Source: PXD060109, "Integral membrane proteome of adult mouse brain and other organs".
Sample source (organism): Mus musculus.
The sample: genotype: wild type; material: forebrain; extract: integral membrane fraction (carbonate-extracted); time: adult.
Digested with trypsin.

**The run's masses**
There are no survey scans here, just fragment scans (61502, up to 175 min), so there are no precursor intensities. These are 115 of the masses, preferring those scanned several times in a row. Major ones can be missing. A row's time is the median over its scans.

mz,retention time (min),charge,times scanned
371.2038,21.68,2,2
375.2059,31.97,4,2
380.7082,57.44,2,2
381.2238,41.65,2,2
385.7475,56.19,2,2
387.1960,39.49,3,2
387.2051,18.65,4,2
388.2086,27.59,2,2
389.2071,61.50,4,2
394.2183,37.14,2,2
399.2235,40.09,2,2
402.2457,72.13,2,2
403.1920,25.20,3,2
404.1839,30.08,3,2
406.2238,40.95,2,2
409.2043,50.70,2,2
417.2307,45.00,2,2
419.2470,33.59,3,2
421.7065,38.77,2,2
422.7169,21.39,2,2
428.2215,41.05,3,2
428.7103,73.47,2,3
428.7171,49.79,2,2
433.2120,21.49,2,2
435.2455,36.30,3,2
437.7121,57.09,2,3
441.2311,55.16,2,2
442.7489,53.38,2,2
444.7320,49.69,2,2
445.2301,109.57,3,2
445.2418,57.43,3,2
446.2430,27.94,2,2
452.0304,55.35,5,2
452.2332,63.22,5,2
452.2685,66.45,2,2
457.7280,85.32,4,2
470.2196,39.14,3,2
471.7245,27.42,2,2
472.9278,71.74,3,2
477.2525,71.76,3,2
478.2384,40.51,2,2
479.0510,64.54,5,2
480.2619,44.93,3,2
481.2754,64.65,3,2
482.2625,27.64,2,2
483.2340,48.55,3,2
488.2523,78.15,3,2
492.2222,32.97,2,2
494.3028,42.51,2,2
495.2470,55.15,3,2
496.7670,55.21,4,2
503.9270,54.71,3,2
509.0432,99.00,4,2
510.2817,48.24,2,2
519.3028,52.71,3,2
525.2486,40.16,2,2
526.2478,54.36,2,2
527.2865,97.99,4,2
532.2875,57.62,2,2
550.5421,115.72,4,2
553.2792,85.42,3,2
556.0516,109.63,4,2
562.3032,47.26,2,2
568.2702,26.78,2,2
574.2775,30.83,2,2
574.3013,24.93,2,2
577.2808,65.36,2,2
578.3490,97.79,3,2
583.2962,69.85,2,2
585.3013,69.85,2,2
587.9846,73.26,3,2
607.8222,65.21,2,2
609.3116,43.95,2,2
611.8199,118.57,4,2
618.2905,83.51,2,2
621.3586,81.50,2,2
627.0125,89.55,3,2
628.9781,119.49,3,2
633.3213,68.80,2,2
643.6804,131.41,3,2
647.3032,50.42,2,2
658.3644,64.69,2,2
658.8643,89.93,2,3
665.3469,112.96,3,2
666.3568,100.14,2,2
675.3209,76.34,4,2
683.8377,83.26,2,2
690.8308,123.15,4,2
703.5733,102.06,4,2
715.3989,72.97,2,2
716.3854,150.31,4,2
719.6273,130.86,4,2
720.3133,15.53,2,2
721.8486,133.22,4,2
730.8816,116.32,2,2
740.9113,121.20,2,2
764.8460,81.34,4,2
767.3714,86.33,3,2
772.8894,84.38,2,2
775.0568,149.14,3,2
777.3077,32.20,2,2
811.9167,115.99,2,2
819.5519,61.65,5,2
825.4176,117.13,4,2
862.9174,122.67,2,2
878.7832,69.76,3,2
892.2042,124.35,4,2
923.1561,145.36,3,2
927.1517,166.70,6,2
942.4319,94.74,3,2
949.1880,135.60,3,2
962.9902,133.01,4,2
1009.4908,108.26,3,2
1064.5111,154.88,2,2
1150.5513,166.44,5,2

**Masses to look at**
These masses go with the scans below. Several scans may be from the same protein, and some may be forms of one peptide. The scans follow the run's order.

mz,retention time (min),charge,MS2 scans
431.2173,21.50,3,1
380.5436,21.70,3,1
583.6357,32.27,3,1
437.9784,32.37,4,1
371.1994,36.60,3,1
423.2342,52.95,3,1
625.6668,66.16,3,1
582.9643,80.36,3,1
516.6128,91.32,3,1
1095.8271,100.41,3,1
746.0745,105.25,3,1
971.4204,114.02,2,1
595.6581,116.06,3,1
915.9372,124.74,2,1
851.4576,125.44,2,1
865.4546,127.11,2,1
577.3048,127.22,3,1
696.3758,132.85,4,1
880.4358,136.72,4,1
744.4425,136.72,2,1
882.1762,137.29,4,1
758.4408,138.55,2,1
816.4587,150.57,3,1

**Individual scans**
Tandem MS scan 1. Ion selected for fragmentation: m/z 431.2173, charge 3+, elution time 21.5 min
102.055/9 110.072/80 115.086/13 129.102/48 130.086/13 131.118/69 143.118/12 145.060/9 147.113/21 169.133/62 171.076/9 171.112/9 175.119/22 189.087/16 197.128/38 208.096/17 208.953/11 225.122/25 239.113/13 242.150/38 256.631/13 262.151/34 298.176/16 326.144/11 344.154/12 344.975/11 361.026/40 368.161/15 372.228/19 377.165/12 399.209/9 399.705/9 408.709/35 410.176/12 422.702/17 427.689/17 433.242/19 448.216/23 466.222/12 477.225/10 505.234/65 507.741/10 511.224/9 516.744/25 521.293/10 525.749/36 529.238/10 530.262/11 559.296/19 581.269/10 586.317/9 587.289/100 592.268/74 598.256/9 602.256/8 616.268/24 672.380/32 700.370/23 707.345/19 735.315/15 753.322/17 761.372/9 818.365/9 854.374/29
Ions assigned: y1-H2O (102.055) | H immonium (110.072) | y2-H2O (189.087) | b2-NH3 (225.122) | b2 (242.150) | internal-PVT (298.176) | y3-H2O (326.144) | y3 (344.154) | y7-H2O^2 (368.161) | y7^2 (377.165) | internal-HSGQ (410.176) | y8^2 (427.689) | y9^2 (477.225) | y5-H2O (511.224) | y10-H2O^2 (516.744) | y10^2 (525.749) | y5 (529.238) | y11-NH3^2 (581.269) | y6-H2O (598.256) | y6 (616.268) | y7-H2O (735.315) | y7 (753.322) | y8 (854.374)
Best hit: IQPVTHSGQHST
Confidence in the match: very strong, 99%
Source protein: D(1A) dopamine receptor (Drd1, Q61616)

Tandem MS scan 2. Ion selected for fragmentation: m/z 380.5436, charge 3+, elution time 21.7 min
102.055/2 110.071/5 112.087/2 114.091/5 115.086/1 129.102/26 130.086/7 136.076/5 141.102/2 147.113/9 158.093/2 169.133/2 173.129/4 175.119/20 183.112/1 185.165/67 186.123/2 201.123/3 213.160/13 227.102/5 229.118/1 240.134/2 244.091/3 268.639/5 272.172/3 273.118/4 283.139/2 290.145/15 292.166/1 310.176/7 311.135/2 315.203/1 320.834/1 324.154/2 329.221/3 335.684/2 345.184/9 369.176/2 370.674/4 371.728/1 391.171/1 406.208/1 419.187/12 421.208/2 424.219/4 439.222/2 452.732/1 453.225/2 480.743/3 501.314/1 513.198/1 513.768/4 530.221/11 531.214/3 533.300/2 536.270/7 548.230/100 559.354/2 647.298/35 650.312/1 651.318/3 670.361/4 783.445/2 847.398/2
Ions assigned: E immonium (102.055) | H immonium (110.071) | R-NH3 immonium (112.087) | y1-NH3 (158.093) | y1 (175.119) | a2 (201.123) | b2 (229.118) | y5^2 (335.684) | y8^2 (513.768) | y4 (533.300) | y5 (670.361) | y6 (783.445)
Best hit: LDQIHETKR
Confidence in the match: strong, 90%
Source protein: Rab-like protein 3 (Rabl3, Q9D4V7)

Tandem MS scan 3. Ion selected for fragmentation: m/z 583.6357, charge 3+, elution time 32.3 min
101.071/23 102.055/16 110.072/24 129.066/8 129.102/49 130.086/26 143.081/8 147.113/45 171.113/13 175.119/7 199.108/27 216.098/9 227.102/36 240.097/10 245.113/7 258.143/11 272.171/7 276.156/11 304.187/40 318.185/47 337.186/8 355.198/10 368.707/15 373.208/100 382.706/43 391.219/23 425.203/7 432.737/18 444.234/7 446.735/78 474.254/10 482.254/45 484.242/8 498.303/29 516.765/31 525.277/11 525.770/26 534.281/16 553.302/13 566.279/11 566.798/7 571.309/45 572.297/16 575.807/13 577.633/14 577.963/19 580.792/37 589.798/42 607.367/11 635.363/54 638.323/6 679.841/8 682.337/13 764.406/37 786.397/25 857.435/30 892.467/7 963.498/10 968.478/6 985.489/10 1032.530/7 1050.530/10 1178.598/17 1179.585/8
Ions assigned: Q immonium (101.071) | E immonium (102.055) | H immonium (110.072) | y1-H2O (129.102) | y1-NH3 (130.086) | y1 (147.113) | internal-PT-CO (171.113) | internal-PT (199.108) | internal-SQ (216.098) | internal-PE (227.102) | y2-H2O (258.143) | y2 (276.156) | b5^2 (318.185) | y3-H2O (355.198) | y3 (373.208) | b6^2 (382.706) | internal-PTPE (425.203) | b7^2 (446.735) | y4 (474.254) | b8^2 (482.254) | y9-H2O^2 (484.242) | b4 (498.303) | b9-H2O^2 (516.765) | b9^2 (525.770) | y5-H2O (553.302) | y5 (571.309) | precursor-H2O^3 (577.633) | precursor-NH3^3 (577.963) | b10-H2O^2 (580.792) | b10^2 (589.798) | a5 (607.367) | b5 (635.363) | b11^2 (638.323) | b12-H2O^2 (679.841) | y6-NH3 (682.337) | b6 (764.406) | y7 (786.397) | y8 (857.435) | b7 (892.467) | b8 (963.498) | y9 (985.489) | b9-H2O (1032.530) | b9 (1050.530) | b10 (1178.598)
Best hit: LRVEHEQASQPTPEK
Confidence in the match: very strong, 99%
Source protein: Dystrobrevin alpha (Dtna, Q9D2N4)

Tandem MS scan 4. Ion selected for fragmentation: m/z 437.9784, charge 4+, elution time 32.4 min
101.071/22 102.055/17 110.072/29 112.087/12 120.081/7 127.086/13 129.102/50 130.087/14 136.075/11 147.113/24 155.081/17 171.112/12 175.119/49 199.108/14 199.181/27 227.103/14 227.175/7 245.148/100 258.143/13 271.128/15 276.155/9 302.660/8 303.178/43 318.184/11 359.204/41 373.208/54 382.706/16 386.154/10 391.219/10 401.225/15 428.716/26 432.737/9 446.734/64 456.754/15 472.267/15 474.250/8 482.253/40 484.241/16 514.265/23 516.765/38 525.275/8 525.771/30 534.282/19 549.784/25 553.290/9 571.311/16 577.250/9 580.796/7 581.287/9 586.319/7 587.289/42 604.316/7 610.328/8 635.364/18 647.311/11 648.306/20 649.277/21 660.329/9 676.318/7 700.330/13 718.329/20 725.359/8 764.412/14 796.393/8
Same neutral mass as scan 3, in a different charge state and at about the same time. Recurring here: scan 3's b7^2, b8^2, b9^2, y1, y2, y3, y4 and y5.
Ions assigned: Q immonium (101.071) | E immonium (102.055) | H immonium (110.072) | R-NH3 immonium (112.087) | b2-NH3^2 (127.086) | y1-H2O (129.102) | y1-NH3 (130.087) | y1 (147.113) | y2-H2O (258.143) | y2 (276.155) | b5^2 (318.184) | y3 (373.208) | b6^2 (382.706) | b7^2 (446.734) | y4 (474.250) | b8^2 (482.253) | y9-H2O^2 (484.241) | b9-H2O^2 (516.765) | b9^2 (525.771) | y5-H2O (553.290) | y5 (571.311) | b10-H2O^2 (580.796) | b10-NH3^2 (581.287) | b5 (635.364) | b6 (764.412)
Best hit: LRVEHEQASQPTPEK
Confidence in the match: very strong, 99%
Source protein: Dystrobrevin alpha (Dtna, Q9D2N4)

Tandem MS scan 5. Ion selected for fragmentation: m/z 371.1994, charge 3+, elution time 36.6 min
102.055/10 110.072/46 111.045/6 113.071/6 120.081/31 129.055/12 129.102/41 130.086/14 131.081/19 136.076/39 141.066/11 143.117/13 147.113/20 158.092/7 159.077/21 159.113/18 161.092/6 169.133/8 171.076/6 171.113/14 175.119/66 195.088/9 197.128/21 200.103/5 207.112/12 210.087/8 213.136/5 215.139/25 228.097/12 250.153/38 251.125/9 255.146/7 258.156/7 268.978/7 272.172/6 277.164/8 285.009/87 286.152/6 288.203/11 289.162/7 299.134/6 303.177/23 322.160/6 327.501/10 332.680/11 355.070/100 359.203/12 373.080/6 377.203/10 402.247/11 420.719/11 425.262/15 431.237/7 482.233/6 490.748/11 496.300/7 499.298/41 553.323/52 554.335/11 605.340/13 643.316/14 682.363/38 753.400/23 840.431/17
Ions assigned: E immonium (102.055) | H immonium (110.072) | a2 (143.117) | y1-NH3 (158.092) | b2 (171.113) | y1 (175.119) | y3^2 (213.136) | y5^2 (277.164) | y2 (288.203) | y6-H2O^2 (332.680) | y7^2 (377.203) | y8^2 (420.719) | y3 (425.262) | y10-H2O^2 (490.748) | y4 (496.300) | y5 (553.323) | y6 (682.363) | y7 (753.400) | y8 (840.431)
Best hit: LGTSAEGAHLR
Confidence in the match: very strong, 99%
Source protein: Rab3 GTPase-activating protein catalytic subunit (Rab3gap1, Q80UJ7)

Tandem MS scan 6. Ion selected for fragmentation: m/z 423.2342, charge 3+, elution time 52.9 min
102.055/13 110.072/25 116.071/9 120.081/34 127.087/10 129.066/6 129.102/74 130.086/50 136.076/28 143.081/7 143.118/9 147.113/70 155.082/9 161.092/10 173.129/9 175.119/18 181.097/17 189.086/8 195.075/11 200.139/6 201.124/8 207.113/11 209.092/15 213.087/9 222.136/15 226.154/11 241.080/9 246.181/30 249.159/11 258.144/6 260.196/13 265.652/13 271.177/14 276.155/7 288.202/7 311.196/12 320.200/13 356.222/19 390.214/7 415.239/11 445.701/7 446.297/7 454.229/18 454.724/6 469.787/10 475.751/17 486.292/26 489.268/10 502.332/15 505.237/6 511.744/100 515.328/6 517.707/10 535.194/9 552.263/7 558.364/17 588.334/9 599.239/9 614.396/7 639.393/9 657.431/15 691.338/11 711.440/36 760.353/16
Ions assigned: a1 (102.055) | y1-H2O (129.102) | y1-NH3 (130.086) | y1 (147.113) | b2-H2O (241.080) | y2-H2O (258.144) | y2 (276.155) | y6^2 (356.222) | y9^2 (469.787) | y4 (486.292) | y6 (711.440)
Best hit: EEAGGIPKPLEK
Confidence in the match: very strong, 99%
Source protein: D(1A) dopamine receptor (Drd1, Q61616)

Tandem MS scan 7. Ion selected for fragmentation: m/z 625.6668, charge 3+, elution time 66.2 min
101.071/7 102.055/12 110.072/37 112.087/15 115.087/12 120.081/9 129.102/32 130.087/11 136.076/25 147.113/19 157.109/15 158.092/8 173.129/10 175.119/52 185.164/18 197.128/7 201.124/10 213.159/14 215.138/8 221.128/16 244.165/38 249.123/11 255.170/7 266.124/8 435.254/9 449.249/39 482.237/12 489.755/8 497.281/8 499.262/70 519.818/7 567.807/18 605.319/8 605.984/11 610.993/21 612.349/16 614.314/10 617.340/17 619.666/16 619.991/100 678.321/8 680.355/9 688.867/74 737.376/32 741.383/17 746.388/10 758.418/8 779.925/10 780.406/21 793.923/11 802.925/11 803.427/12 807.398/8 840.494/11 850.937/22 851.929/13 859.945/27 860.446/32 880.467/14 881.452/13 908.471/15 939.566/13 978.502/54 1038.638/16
Ions assigned: E immonium (102.055) | R-NH3 immonium (112.087) | Y immonium (136.076) | y1-H2O (157.109) | y1-NH3 (158.092) | y1 (175.119) | b7^2 (449.249) | b4-NH3 (482.237) | y8^2 (489.755) | b4 (499.262) | y9^2 (567.807) | b5 (612.349) | y5 (617.340) | precursor-H2O^3 (619.666) | precursor-NH3^3 (619.991) | b11^2 (680.355) | y11^2 (688.867) | b12^2 (737.376) | b6 (741.383) | y12^2 (746.388) | y6 (780.406) | b13^2 (793.923) | y13^2 (802.925) | y13^2 isotope (803.427) | b14^2 (850.937) | y14^2 (859.945) | y14^2 isotope (860.446) | b7-NH3 (880.467) | y7 (881.452) | y8 (978.502)
Best hit: RNLDIERPTYTNLNR
Confidence in the match: very strong, 99%
Source protein: Tubulin alpha-1B chain (Tuba1b, P05213) (or a close relative)

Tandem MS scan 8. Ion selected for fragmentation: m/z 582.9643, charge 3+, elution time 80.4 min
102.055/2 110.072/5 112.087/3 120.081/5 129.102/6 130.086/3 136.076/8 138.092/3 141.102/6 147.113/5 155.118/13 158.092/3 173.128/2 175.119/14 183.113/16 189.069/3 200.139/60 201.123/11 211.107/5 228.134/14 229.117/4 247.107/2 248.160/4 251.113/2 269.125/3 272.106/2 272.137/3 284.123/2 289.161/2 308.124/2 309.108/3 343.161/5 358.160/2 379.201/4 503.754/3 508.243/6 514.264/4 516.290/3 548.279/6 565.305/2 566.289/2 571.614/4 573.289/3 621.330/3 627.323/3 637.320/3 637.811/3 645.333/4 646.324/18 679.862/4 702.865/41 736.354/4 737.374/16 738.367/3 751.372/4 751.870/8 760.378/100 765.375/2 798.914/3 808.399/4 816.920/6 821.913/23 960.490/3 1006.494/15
Ions assigned: E immonium (102.055) | R-NH3 immonium (112.087) | Y immonium (136.076) | y1-NH3 (158.092) | y1 (175.119) | a2 (200.139) | internal-LD-CO (201.123) | b2-NH3 (211.107) | b2 (228.134) | internal-LD (229.117) | y2-NH3 (272.137) | y2 (289.161) | b3 (343.161) | internal-DIE (358.160) | y8^2 (503.754) | internal-DIER (514.264) | y4 (516.290) | y9-NH3^2 (573.289) | y5-H2O (627.323) | y10-H2O^2 (637.320) | y10-NH3^2 (637.811) | y5 (645.333) | y10^2 (646.324) | y11^2 (702.865) | y12-H2O^2 (751.372) | y12-NH3^2 (751.870) | y12^2 (760.378) | y6 (808.399) | y13^2 (816.920) | y8 (1006.494)
Best hit: NLDIERPTYT[+27.9949]NLNR
Confidence in the match: strong, 90%
Source protein: Tubulin alpha-1B chain (Tuba1b, P05213) (or a close relative)

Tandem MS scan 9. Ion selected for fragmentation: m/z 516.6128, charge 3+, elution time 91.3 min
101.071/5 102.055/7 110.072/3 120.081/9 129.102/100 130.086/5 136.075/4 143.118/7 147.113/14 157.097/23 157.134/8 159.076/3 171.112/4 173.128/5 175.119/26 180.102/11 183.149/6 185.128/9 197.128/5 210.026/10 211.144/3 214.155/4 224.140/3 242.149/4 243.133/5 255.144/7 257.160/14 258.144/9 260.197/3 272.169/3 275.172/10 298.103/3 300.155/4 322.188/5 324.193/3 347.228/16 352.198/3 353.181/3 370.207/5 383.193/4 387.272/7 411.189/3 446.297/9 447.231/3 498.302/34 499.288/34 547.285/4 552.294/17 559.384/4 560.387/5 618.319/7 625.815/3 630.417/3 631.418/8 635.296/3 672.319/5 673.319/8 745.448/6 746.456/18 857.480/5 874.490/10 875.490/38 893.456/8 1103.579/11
Ions assigned: Q immonium (101.071) | E immonium (102.055) | F immonium (120.081) | a2 (157.134) | y1 (175.119) | b2 (185.128) | y7^2 (447.231) | y4 (547.285) | y9^2 (552.294) | y5 (618.319) | y10^2 (625.815) | y7 (893.456) | y9 (1103.579)
Best hit: IALM[+15.9949]PLFQAEKDR
Confidence in the match: very strong, 99%
Source protein: NADH dehydrogenase [ubiquinone] 1 alpha subcomplex subunit 13 (Ndufa13, Q9ERS2)

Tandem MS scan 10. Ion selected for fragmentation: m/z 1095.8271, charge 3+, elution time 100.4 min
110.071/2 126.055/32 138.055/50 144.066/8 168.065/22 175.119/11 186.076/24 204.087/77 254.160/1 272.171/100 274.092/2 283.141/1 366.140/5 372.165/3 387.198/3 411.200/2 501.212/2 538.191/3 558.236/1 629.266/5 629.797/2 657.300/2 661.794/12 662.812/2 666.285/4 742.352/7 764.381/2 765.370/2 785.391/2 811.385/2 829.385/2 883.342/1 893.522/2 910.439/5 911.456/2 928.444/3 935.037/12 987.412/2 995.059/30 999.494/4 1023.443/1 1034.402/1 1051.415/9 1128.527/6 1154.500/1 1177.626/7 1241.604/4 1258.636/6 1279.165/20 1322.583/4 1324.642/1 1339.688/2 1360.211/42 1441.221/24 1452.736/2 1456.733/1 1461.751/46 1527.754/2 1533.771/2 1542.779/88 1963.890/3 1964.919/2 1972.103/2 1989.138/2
Ions assigned: H immonium (110.071) | y1 (175.119) | y2-H2O (254.160) | y2 (272.171) | internal-PAN (283.141) | b3 (372.165) | y3 (387.198) | internal-PANQ (411.200) | b4 (501.212) | y4 (538.191) | internal-PANQM[+15.9949] (558.236) | b5 (629.266) | y11-CH4SO^2 (629.797) | internal-PANQM[+15.9949]V (657.300) | y11^2 (661.794) | y5 (666.285) | b6 (742.352) | b14^2 (764.381) | y6 (765.370) | b7-H2O (811.385) | b7 (829.385) | b8-H2O (910.439) | b8 (928.444) | b9 (999.494) | y8-NH3 (1023.443) | b10 (1128.527) | y9 (1154.500) | b11 (1241.604) | y11 (1322.583) | b12-H2O (1324.642) | b13 (1456.733) | b14 (1527.754) | b17 (1963.890)
Best hit: AYHEQLSVAEITNAC[+57.0215]FEPANQM[+15.9949]VKC[+47.9847]DPR
Confidence in the match: strong, 85%
Source protein: Tubulin alpha-1B chain (Tuba1b, P05213) (or a close relative)

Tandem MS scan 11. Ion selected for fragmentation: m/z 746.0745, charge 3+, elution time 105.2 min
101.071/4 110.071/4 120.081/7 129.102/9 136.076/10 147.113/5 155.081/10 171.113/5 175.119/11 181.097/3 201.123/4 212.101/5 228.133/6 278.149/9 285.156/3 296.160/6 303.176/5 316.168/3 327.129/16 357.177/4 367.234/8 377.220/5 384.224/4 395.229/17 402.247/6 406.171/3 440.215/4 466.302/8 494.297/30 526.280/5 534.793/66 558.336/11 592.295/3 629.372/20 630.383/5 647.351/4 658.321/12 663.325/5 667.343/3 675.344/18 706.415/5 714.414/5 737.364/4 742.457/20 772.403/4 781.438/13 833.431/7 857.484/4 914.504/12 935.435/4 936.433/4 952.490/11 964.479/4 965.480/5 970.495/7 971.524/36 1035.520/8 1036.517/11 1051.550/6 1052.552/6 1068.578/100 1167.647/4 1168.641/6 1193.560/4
Ions assigned: Q immonium (101.071) | a2 (129.102) | Y immonium (136.076) | internal-PG (155.081) | internal-GI (171.113) | y1 (175.119) | internal-TV (201.123) | internal-PGG (212.101) | internal-IN (228.133) | internal-PPT-H2O (278.149) | internal-GIN (285.156) | internal-PPT (296.160) | y2 (303.176) | internal-PGGD (327.129) | internal-GDLA (357.177) | b4 (384.224) | internal-PPTV (395.229) | y3 (402.247) | internal-NYQ (406.171) | internal-PGGDL (440.215) | internal-PPTVV (494.297) | y10-NH3^2 (526.280) | y10^2 (534.793) | y4 (558.336) | y5 (629.372) | a6 (647.351) | b6-NH3 (658.321) | b6 (675.344) | y6 (742.457) | b7 (772.403) | y15^2 (781.438) | y7 (857.484) | y8 (914.504) | b9-H2O (952.490) | b9 (970.495) | y9 (971.524) | b10-H2O (1051.550) | b10-H2O isotope (1052.552) | y10 (1068.578) | y11 (1167.647) | b11 (1168.641)
Best hit: VGINYQPPTVVPGGDLAK[+27.9949]VQR
Confidence in the match: strong, 90%
Source protein: Tubulin alpha-1B chain (Tuba1b, P05213) (or a close relative)

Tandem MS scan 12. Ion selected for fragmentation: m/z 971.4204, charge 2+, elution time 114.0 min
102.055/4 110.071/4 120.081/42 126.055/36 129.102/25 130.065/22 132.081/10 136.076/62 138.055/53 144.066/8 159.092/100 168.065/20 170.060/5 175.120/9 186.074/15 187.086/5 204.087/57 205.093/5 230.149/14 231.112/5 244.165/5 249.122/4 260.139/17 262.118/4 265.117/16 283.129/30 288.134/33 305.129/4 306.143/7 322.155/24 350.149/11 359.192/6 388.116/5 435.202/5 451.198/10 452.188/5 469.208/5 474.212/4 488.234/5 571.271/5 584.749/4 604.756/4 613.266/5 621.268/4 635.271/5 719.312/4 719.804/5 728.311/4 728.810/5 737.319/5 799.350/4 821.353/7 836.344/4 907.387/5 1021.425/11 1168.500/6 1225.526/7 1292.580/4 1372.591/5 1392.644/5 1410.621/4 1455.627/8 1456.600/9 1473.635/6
Ions assigned: y1-H2O (102.055) | F immonium (120.081) | Y immonium (136.076) | W immonium (159.092) | b2 (230.149) | internal-FT-H2O (231.112) | internal-FT (249.122) | internal-TW-CO (260.139) | internal-NF (262.118) | y2-H2O (265.117) | y2 (283.129) | internal-TW (288.134) | internal-GFT (306.143) | internal-WY-CO (322.155) | internal-WY (350.149) | b3 (359.192) | internal-FTW (435.202) | y3-H2O (451.198) | y3 (469.208) | b4 (488.234) | b5-CH4SO (571.271) | b10^2 (584.749) | b11^2 (613.266) | b5 (635.271) | b13-H2O^2 (728.311) | b13-NH3^2 (728.810) | b13^2 (737.319) | b14-H2O^2 (821.353) | b7 (836.344) | b8 (907.387) | b9 (1021.425) | b10 (1168.500) | b12 (1372.591) | b13-H2O (1455.627) | b13-NH3 (1456.600) | b13 (1473.635)
Best hit: TKEEM[+15.9949]SNANFGFTWYT
Confidence in the match: very strong, 99%
Source protein: NADH dehydrogenase [ubiquinone] 1 alpha subcomplex subunit 13 (Ndufa13, Q9ERS2)

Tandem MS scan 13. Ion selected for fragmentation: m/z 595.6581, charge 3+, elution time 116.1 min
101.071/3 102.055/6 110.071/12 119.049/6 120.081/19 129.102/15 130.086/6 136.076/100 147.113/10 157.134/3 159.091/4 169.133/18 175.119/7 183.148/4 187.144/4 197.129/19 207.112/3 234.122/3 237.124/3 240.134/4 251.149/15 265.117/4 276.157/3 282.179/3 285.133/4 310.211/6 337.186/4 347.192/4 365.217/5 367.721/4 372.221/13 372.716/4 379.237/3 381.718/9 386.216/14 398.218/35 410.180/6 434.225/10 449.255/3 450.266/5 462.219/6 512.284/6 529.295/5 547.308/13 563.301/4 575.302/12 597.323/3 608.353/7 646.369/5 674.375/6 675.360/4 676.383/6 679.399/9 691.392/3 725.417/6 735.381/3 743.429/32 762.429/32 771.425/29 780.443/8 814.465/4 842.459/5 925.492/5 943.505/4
Ions assigned: E immonium (102.055) | H immonium (110.071) | F immonium (120.081) | y1-H2O (129.102) | y1-NH3 (130.086) | Y immonium (136.076) | y1 (147.113) | internal-PV-CO (169.133) | internal-PV (197.129) | internal-TY-CO (237.124) | b2 (251.149) | internal-TY (265.117) | y2 (276.157) | internal-PLA (282.179) | internal-HF (285.133) | internal-PVI (310.211) | y3 (347.192) | b7-H2O^2 (381.718) | y7^2 (386.216) | b3 (398.218) | y4 (462.219) | y5 (575.302) | b5 (608.353) | y6 (674.375) | b6 (679.399) | b7-H2O (762.429) | y7 (771.425) | b7 (780.443) | y8 (842.459) | b8-H2O (925.492) | b8 (943.505)
Best hit: IHFPLATYAPVIS[+27.9949]AEK
Confidence in the match: moderate, 75%
Source protein: Tubulin alpha-1B chain (Tuba1b, P05213) (or a close relative), if the peptide is right

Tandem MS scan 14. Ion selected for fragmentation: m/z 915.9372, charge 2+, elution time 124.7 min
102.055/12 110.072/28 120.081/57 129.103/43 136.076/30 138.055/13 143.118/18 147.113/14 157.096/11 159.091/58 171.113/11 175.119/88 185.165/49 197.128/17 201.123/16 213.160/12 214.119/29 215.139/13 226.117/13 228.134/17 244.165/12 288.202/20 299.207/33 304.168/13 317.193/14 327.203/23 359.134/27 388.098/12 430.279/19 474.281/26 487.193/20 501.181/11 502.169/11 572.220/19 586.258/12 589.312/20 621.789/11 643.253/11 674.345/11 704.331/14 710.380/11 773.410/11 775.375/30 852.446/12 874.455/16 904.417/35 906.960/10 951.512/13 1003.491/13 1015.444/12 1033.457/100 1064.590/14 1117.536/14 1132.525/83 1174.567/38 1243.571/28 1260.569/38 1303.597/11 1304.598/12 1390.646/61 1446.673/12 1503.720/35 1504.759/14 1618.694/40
Ions assigned: none made
Best hit: unknown

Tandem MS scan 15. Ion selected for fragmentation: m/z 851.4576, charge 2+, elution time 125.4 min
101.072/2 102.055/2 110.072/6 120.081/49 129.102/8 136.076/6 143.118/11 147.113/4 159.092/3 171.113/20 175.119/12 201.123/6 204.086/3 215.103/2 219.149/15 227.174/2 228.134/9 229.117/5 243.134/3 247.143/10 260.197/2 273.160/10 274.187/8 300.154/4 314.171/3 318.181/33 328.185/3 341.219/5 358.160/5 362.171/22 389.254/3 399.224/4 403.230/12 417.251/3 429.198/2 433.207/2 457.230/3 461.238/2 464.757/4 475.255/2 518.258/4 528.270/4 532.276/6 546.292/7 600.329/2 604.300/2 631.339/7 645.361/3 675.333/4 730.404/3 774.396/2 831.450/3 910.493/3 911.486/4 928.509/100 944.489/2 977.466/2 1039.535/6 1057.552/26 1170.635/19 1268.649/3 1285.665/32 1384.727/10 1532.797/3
Ions assigned: E immonium (102.055) | F immonium (120.081) | a2 (143.118) | b2 (171.113) | y1 (175.119) | internal-TV (201.123) | internal-VD (215.103) | internal-VF-CO (219.149) | internal-DL (229.117) | internal-LE (243.134) | internal-VF (247.143) | y2 (274.187) | b3 (318.181) | internal-VDL (328.185) | internal-DLE (358.160) | internal-FVD (362.171) | a4 (389.254) | y3 (403.230) | b4 (417.251) | internal-VDLE (457.230) | internal-VFVD (461.238) | y8^2 (464.757) | internal-FVDL (475.255) | y4 (518.258) | b5 (532.276) | y5 (631.339) | b6 (645.361) | y6 (730.404) | b7 (774.396) | y7 (831.450) | y8-H2O (910.493) | y8-NH3 (911.486) | y8 (928.509) | y9-H2O (1039.535) | y9 (1057.552) | y10 (1170.635) | y11 (1285.665) | y12 (1384.727)
Best hit: AVFVDLEPTVIDEVR
Confidence in the match: very strong, 99%
Source protein: Tubulin alpha-1B chain (Tuba1b, P05213) (or a close relative)

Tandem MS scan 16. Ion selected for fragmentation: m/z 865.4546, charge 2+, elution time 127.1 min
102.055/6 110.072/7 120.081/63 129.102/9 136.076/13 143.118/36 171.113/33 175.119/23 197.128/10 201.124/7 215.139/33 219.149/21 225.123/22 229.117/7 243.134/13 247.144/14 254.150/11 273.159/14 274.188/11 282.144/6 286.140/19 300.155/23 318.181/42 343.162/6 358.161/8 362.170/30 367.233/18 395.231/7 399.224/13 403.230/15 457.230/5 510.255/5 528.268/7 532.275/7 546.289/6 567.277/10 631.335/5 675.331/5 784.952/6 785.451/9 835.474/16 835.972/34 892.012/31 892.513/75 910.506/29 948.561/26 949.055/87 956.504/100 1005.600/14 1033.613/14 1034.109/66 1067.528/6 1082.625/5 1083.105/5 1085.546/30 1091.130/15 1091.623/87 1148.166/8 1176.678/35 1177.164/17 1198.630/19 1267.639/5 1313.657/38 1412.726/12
Against scan 15, the neutral mass is about 27.99 Da heavier. The peaks in common include scan 15's b2, b3, b5, y1, y2, y3 and y5. Moved by the same mass: that scan's y8 to 956.504, y9 to 1085.546, y10 to 1198.630, y11 to 1313.657, y12 to 1412.726.
Ions assigned: E immonium (102.055) | F immonium (120.081) | a2 (143.118) | b2 (171.113) | y1 (175.119) | y2 (274.188) | b3 (318.181) | internal-DLE (358.161) | internal-FVD (362.170) | y3 (403.230) | internal-VDLE (457.230) | b5 (532.275) | y5 (631.335) | y8 (956.504) | y9-H2O (1067.528) | y9 (1085.546) | y10 (1198.630) | y11 (1313.657) | y12 (1412.726)
Best hit: AVFVDLEPT[+27.9949]VIDEVR
Confidence in the match: strong, 85%
Source protein: Tubulin alpha-1B chain (Tuba1b, P05213) (or a close relative)

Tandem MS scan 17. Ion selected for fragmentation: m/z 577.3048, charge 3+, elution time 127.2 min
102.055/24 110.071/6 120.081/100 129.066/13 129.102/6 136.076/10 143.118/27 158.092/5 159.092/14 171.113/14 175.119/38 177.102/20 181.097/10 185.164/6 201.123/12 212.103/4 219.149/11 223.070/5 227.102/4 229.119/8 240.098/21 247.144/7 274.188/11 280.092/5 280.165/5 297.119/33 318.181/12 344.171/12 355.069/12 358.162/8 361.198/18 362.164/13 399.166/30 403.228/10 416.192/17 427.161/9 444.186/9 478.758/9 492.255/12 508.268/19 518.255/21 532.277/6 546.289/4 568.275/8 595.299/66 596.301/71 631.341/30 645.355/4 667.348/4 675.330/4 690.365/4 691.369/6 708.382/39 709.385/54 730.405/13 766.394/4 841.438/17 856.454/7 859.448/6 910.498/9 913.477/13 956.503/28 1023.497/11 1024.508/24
The same neutral mass as scan 16, at another charge and at about the same time. The peaks in common include that scan's b2, b3, b5, y1, y2, y3, y5 and y8.
Ions assigned: E immonium (102.055) | F immonium (120.081) | a2 (143.118) | y1-NH3 (158.092) | b2 (171.113) | y1 (175.119) | y2 (274.188) | b3 (318.181) | internal-DLE (358.162) | y3 (403.228) | y8^2 (478.758) | y4 (518.255) | b5 (532.277) | y5 (631.341) | b6 (645.355) | y6 (730.405) | y7-H2O (841.438) | y7 (859.448) | y8 (956.503)
Best hit: AVFVDLEPT[+27.9949]VIDEVR
Confidence in the match: strong, 90%
Source protein: Tubulin alpha-1B chain (Tuba1b, P05213) (or a close relative)

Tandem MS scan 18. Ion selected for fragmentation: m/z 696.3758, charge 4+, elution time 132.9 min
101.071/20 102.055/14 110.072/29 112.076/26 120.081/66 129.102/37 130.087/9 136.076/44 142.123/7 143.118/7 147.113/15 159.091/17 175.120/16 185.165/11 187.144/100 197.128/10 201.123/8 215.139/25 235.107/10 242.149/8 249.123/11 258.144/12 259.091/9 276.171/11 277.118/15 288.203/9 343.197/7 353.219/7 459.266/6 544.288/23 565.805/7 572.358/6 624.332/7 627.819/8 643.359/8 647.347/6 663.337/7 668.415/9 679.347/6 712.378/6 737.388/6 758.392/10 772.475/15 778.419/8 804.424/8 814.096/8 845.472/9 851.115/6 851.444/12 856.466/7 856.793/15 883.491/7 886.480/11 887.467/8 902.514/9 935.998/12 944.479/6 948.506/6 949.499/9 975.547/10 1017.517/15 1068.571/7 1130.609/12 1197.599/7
Ions assigned: Q immonium (101.071) | E immonium (102.055) | y1-H2O (129.102) | y1-NH3 (130.087) | y1 (147.113) | W immonium (159.091) | a2 (187.144) | b2-H2O (197.128) | b2 (215.139) | b3 (343.197) | y4 (544.288) | y9^2 (565.805) | y5 (643.359) | y6 (758.392) | y20^3 (814.096) | y14^2 (851.444) | y21^3 (856.793) | b15^2 (883.491) | y7 (886.480) | y8 (1017.517) | y9 (1130.609)
Best hit: TLQILRENLEEEAIIMKDVPNWK
Confidence in the match: strong, 90%
Source protein: NADH dehydrogenase [ubiquinone] 1 alpha subcomplex subunit 13 (Ndufa13, Q9ERS2)

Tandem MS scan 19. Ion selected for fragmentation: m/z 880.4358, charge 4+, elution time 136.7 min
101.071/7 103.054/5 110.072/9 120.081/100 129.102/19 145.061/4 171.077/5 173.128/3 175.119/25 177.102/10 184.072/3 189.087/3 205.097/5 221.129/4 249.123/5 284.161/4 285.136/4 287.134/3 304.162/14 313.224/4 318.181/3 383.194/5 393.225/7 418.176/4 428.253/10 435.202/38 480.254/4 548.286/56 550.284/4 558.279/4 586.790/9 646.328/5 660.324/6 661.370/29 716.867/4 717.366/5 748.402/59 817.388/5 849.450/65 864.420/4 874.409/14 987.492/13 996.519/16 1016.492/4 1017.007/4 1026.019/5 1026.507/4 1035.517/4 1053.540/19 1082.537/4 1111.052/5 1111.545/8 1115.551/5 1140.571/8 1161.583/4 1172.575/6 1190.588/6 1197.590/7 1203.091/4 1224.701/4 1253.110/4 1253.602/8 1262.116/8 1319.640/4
Ions assigned: Q immonium (101.071) | H immonium (110.072) | F immonium (120.081) | internal-GS (145.061) | internal-TS-H2O (171.077) | y1 (175.119) | internal-GF-CO (177.102) | internal-TS (189.087) | internal-GF (205.097) | internal-FT-CO (221.129) | internal-FT (249.123) | internal-FH (285.136) | y2-NH3 (287.134) | y2 (304.162) | b3 (313.224) | internal-GFL (318.181) | y3-NH3 (418.176) | b4 (428.253) | y3 (435.202) | y4 (548.286) | b10^2 (558.279) | b11^2 (586.790) | b12^2 (660.324) | y5 (661.370) | b13^2 (716.867) | b13^2 isotope (717.366) | y6 (748.402) | b7 (817.388) | y7 (849.450) | b8 (874.409) | b9 (987.492) | y8 (996.519) | b18-NH3^2 (1017.007) | y9 (1053.540) | b20^2 (1082.537) | b21^2 (1111.052) | b21^2 isotope (1111.545) | b10 (1115.551) | y10 (1140.571) | b11 (1172.575) | y11 (1197.590) | b25-H2O^2 (1253.110) | b25-NH3^2 (1253.602) | b25^2 (1262.116) | b12 (1319.640)
Best hit: KLADQC[+57.0215]TGLQGFLVFHSFGGGTGSGFTSLLMER
Confidence in the match: very strong, 99%
Source protein: Tubulin alpha-1B chain (Tuba1b, P05213) (or a close relative)

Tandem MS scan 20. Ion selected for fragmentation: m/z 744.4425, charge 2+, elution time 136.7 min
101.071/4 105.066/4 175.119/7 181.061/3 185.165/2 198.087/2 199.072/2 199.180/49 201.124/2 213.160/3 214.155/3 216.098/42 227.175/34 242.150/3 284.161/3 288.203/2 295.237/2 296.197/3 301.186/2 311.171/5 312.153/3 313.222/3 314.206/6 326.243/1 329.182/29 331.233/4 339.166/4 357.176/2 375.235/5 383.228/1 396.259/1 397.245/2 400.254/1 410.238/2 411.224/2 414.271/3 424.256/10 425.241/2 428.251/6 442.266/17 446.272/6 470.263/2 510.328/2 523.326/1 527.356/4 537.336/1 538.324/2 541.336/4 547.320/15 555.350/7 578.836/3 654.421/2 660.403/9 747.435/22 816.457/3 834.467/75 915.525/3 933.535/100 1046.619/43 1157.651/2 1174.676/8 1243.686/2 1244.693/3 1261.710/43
Ions assigned: Q immonium (101.071) | y1 (175.119) | internal-IV-CO (185.165) | internal-SQ-H2O (198.087) | a2 (199.180) | internal-IS (201.124) | internal-IV (213.160) | internal-QI-CO (214.155) | internal-SQ (216.098) | b2 (227.175) | internal-QI (242.150) | y2 (288.203) | b3-H2O (296.197) | internal-ISQ-H2O (311.171) | b3 (314.206) | internal-ISQ (329.182) | y3 (375.235) | a4 (414.271) | b4-H2O (424.256) | b4-NH3 (425.241) | internal-SQIV (428.251) | b4 (442.266) | y4 (446.272) | a5 (527.356) | b5-H2O (537.336) | b5-NH3 (538.324) | y5 (547.320) | b5 (555.350) | y11-H2O^2 (578.836) | b6 (654.421) | y6 (660.403) | y7 (747.435) | y8-H2O (816.457) | y8 (834.467) | y9-H2O (915.525) | y9 (933.535) | y10 (1046.619) | y11-NH3 (1157.651) | y11 (1174.676) | y12-NH3 (1244.693) | y12 (1261.710)
Best hit: LISQIVSSITASLR
Confidence in the match: very strong, 99%
Source protein: Tubulin alpha-1B chain (Tuba1b, P05213) (or a close relative)

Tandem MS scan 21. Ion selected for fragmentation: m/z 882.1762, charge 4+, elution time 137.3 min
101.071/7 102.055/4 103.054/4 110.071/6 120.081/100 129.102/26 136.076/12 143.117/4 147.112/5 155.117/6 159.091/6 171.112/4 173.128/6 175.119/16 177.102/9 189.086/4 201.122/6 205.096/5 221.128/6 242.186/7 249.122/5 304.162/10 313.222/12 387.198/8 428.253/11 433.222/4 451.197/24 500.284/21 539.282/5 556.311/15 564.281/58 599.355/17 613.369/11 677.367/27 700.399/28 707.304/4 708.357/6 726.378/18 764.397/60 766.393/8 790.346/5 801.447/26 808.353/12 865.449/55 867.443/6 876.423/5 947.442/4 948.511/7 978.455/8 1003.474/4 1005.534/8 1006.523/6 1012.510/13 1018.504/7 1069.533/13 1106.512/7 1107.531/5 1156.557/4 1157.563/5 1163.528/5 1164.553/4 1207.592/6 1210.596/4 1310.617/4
Compared with scan 19, this peptide measures about 6.96 Da heavier. Recurring here: scan 19's b3, b4, y1 and y2.
Ions assigned: Q immonium (101.071) | E immonium (102.055) | H immonium (110.071) | F immonium (120.081) | internal-GL-CO (143.117) | internal-GL (171.112) | internal-SL-CO (173.128) | y1 (175.119) | internal-GF-CO (177.102) | internal-TS (189.086) | internal-SL (201.122) | internal-GF (205.096) | internal-FT-CO (221.128) | b2 (242.186) | internal-FT (249.122) | y2 (304.162) | b3 (313.222) | y3-CH4SO (387.198) | b4 (428.253) | y7^2 (433.222) | y3 (451.197) | y4-CH4SO (500.284) | b5-NH3 (539.282) | b5 (556.311) | y4 (564.281) | y5-CH4SO (613.369) | y5 (677.367) | y6-CH4SO (700.399) | b6 (707.304) | y6 (764.397) | b7-H2O (790.346) | y7-CH4SO (801.447) | b7 (808.353) | y7 (865.449) | y8-CH4SO (948.511) | b9 (978.455) | y9-CH4SO (1005.534) | y8 (1012.510) | y9 (1069.533) | b10 (1106.512) | y10 (1156.557) | y10 isotope (1157.563) | b11 (1163.528) | y23^2 (1210.596) | b12 (1310.617)
Best hit: KLADQC[+47.9847]TGLQGFLVFHSFGGGTGSGFTSLLM[+15.9949]ER
Confidence in the match: strong, 90%
Source protein: Tubulin alpha-1B chain (Tuba1b, P05213) (or a close relative)

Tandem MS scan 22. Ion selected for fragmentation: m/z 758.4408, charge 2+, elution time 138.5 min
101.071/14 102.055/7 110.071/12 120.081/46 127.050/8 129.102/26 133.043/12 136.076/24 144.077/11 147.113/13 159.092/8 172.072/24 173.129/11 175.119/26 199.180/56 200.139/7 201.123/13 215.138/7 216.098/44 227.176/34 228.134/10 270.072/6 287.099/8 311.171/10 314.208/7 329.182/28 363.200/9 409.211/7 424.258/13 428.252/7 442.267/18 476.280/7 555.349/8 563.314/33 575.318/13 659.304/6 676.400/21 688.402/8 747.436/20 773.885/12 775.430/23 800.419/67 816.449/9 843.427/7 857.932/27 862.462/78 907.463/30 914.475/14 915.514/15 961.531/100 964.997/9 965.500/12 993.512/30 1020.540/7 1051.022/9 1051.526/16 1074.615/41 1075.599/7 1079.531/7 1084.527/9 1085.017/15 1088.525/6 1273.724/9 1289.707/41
Against scan 20, the neutral mass is about 28.00 Da heavier. Recurring here: that scan's b2, b3, b4, b5 and y1. Moved by the same mass: that scan's y5 to 575.318, y6 to 688.402, y7 to 775.430, y8 to 862.462, y9 to 961.531.
Ions assigned: Q immonium (101.071) | y1 (175.119) | a2 (199.180) | b2 (227.176) | internal-ISQ-H2O (311.171) | b3 (314.208) | internal-ISQ (329.182) | b4-H2O (424.258) | internal-SQIV (428.252) | b4 (442.267) | b5 (555.349) | y5 (575.318) | y6 (688.402) | y7 (775.430) | y8 (862.462) | y9 (961.531) | y10 (1074.615) | y12 (1289.707)
Best hit: LISQIVSSITAS[+27.9949]LR
Confidence in the match: weak, 55%
Competing matches: LISQIVSSIT[+27.9949]ASLR, very weak, 30%
Source protein: Tubulin alpha-1B chain (Tuba1b, P05213) (or a close relative)

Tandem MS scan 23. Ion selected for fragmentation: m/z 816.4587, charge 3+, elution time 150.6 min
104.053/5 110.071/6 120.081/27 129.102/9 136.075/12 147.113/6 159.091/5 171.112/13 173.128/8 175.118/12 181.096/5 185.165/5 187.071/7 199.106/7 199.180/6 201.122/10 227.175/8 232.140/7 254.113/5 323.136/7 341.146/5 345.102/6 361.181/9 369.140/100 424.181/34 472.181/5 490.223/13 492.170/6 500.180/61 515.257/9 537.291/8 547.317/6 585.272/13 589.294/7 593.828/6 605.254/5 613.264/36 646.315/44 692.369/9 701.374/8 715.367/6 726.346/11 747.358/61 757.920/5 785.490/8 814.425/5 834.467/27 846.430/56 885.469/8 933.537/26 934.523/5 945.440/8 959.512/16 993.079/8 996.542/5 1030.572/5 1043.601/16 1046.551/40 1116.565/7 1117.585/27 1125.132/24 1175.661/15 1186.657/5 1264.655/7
Compared with scan 20, the neutral mass is about 959.48 Da heavier. Recurring here: that scan's y1, y5, y8 and y9. Moved by the same mass: scan 20's b2 to 1186.657 (b10 here).
Ions assigned: Y immonium (136.075) | a2 (171.112) | y1 (175.118) | b2-H2O (181.096) | b2 (199.106) | b9^2 (537.291) | y5 (547.317) | b10^2 (593.828) | b12-H2O^2 (692.369) | b12^2 (701.374) | b13^2 (757.920) | y8 (834.467) | b16-H2O^2 (885.469) | y9 (933.537) | y18^2 (993.079) | y19^2 (1043.601) | y20^2 (1125.132) | y21^2 (1175.661) | b10 (1186.657)
Best hit: PTYTNLNRLISQIVSSITASLR
Confidence in the match: very strong, 99%
Source protein: Tubulin alpha-1B chain (Tuba1b, P05213) (or a close relative)

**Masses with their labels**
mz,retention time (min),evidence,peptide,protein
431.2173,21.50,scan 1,IQPVTHSGQHST,Drd1
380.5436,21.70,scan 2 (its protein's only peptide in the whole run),LDQIHETKR,Rabl3 (rests on one peptide)
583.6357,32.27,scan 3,LRVEHEQASQPTPEK,Dtna
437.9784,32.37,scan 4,LRVEHEQASQPTPEK,Dtna
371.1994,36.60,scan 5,LGTSAEGAHLR,Rab3gap1
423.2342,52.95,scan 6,EEAGGIPKPLEK,Drd1
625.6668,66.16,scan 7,RNLDIERPTYTNLNR,Tuba1b (or a close relative)
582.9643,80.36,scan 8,NLDIERPTYT[+27.9949]NLNR,Tuba1b (or a close relative)
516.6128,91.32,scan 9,IALM[+15.9949]PLFQAEKDR,Ndufa13
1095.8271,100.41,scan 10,AYHEQLSVAEITNAC[+57.0215]FEPANQM[+15.9949]VKC[+47.9847]DPR,Tuba1b (or a close relative)
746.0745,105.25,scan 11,VGINYQPPTVVPGGDLAK[+27.9949]VQR,Tuba1b (or a close relative)
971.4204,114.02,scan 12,TKEEM[+15.9949]SNANFGFTWYT,Ndufa13
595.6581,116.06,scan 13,IHFPLATYAPVIS[+27.9949]AEK (uncertain),"Tuba1b (or a close relative), if the peptide is right"
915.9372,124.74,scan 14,unknown,-
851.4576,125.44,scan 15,AVFVDLEPTVIDEVR,Tuba1b (or a close relative)
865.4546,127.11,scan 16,AVFVDLEPT[+27.9949]VIDEVR,Tuba1b (or a close relative)
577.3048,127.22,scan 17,AVFVDLEPT[+27.9949]VIDEVR,Tuba1b (or a close relative)
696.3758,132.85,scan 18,TLQILRENLEEEAIIMKDVPNWK,Ndufa13
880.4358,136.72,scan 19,KLADQC[+57.0215]TGLQGFLVFHSFGGGTGSGFTSLLMER,Tuba1b (or a close relative)
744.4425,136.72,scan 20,LISQIVSSITASLR,Tuba1b (or a close relative)
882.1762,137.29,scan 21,KLADQC[+47.9847]TGLQGFLVFHSFGGGTGSGFTSLLM[+15.9949]ER,Tuba1b (or a close relative)
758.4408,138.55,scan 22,LISQIVSSITAS[+27.9949]LR (site uncertain),Tuba1b (or a close relative)
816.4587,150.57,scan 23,PTYTNLNRLISQIVSSITASLR,Tuba1b (or a close relative)

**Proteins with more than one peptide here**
- Scans 1 and 6: 2 peptides of D(1A) dopamine receptor (Drd1, Q61616). These scans cover residues 404-415 and 435-446 of its 446 residues.
- Scans 7, 8, 10, 11, 15, 16, 17, 19, 20, 21, 22 and 23: 8 peptides of Tubulin alpha-1B chain (Tuba1b, P05213). These scans cover residues 65-79, 124-156, 215-243, 281-308 and 353-373 of its 451 residues. Each could also come from a close relative. Scan 13 may belong here too.
- Scans 9, 12 and 18: 3 peptides of NADH dehydrogenase [ubiquinone] 1 alpha subcomplex subunit 13 (Ndufa13, Q9ERS2). These scans cover residues 69-81, 83-105 and 129-144 of its 144 residues.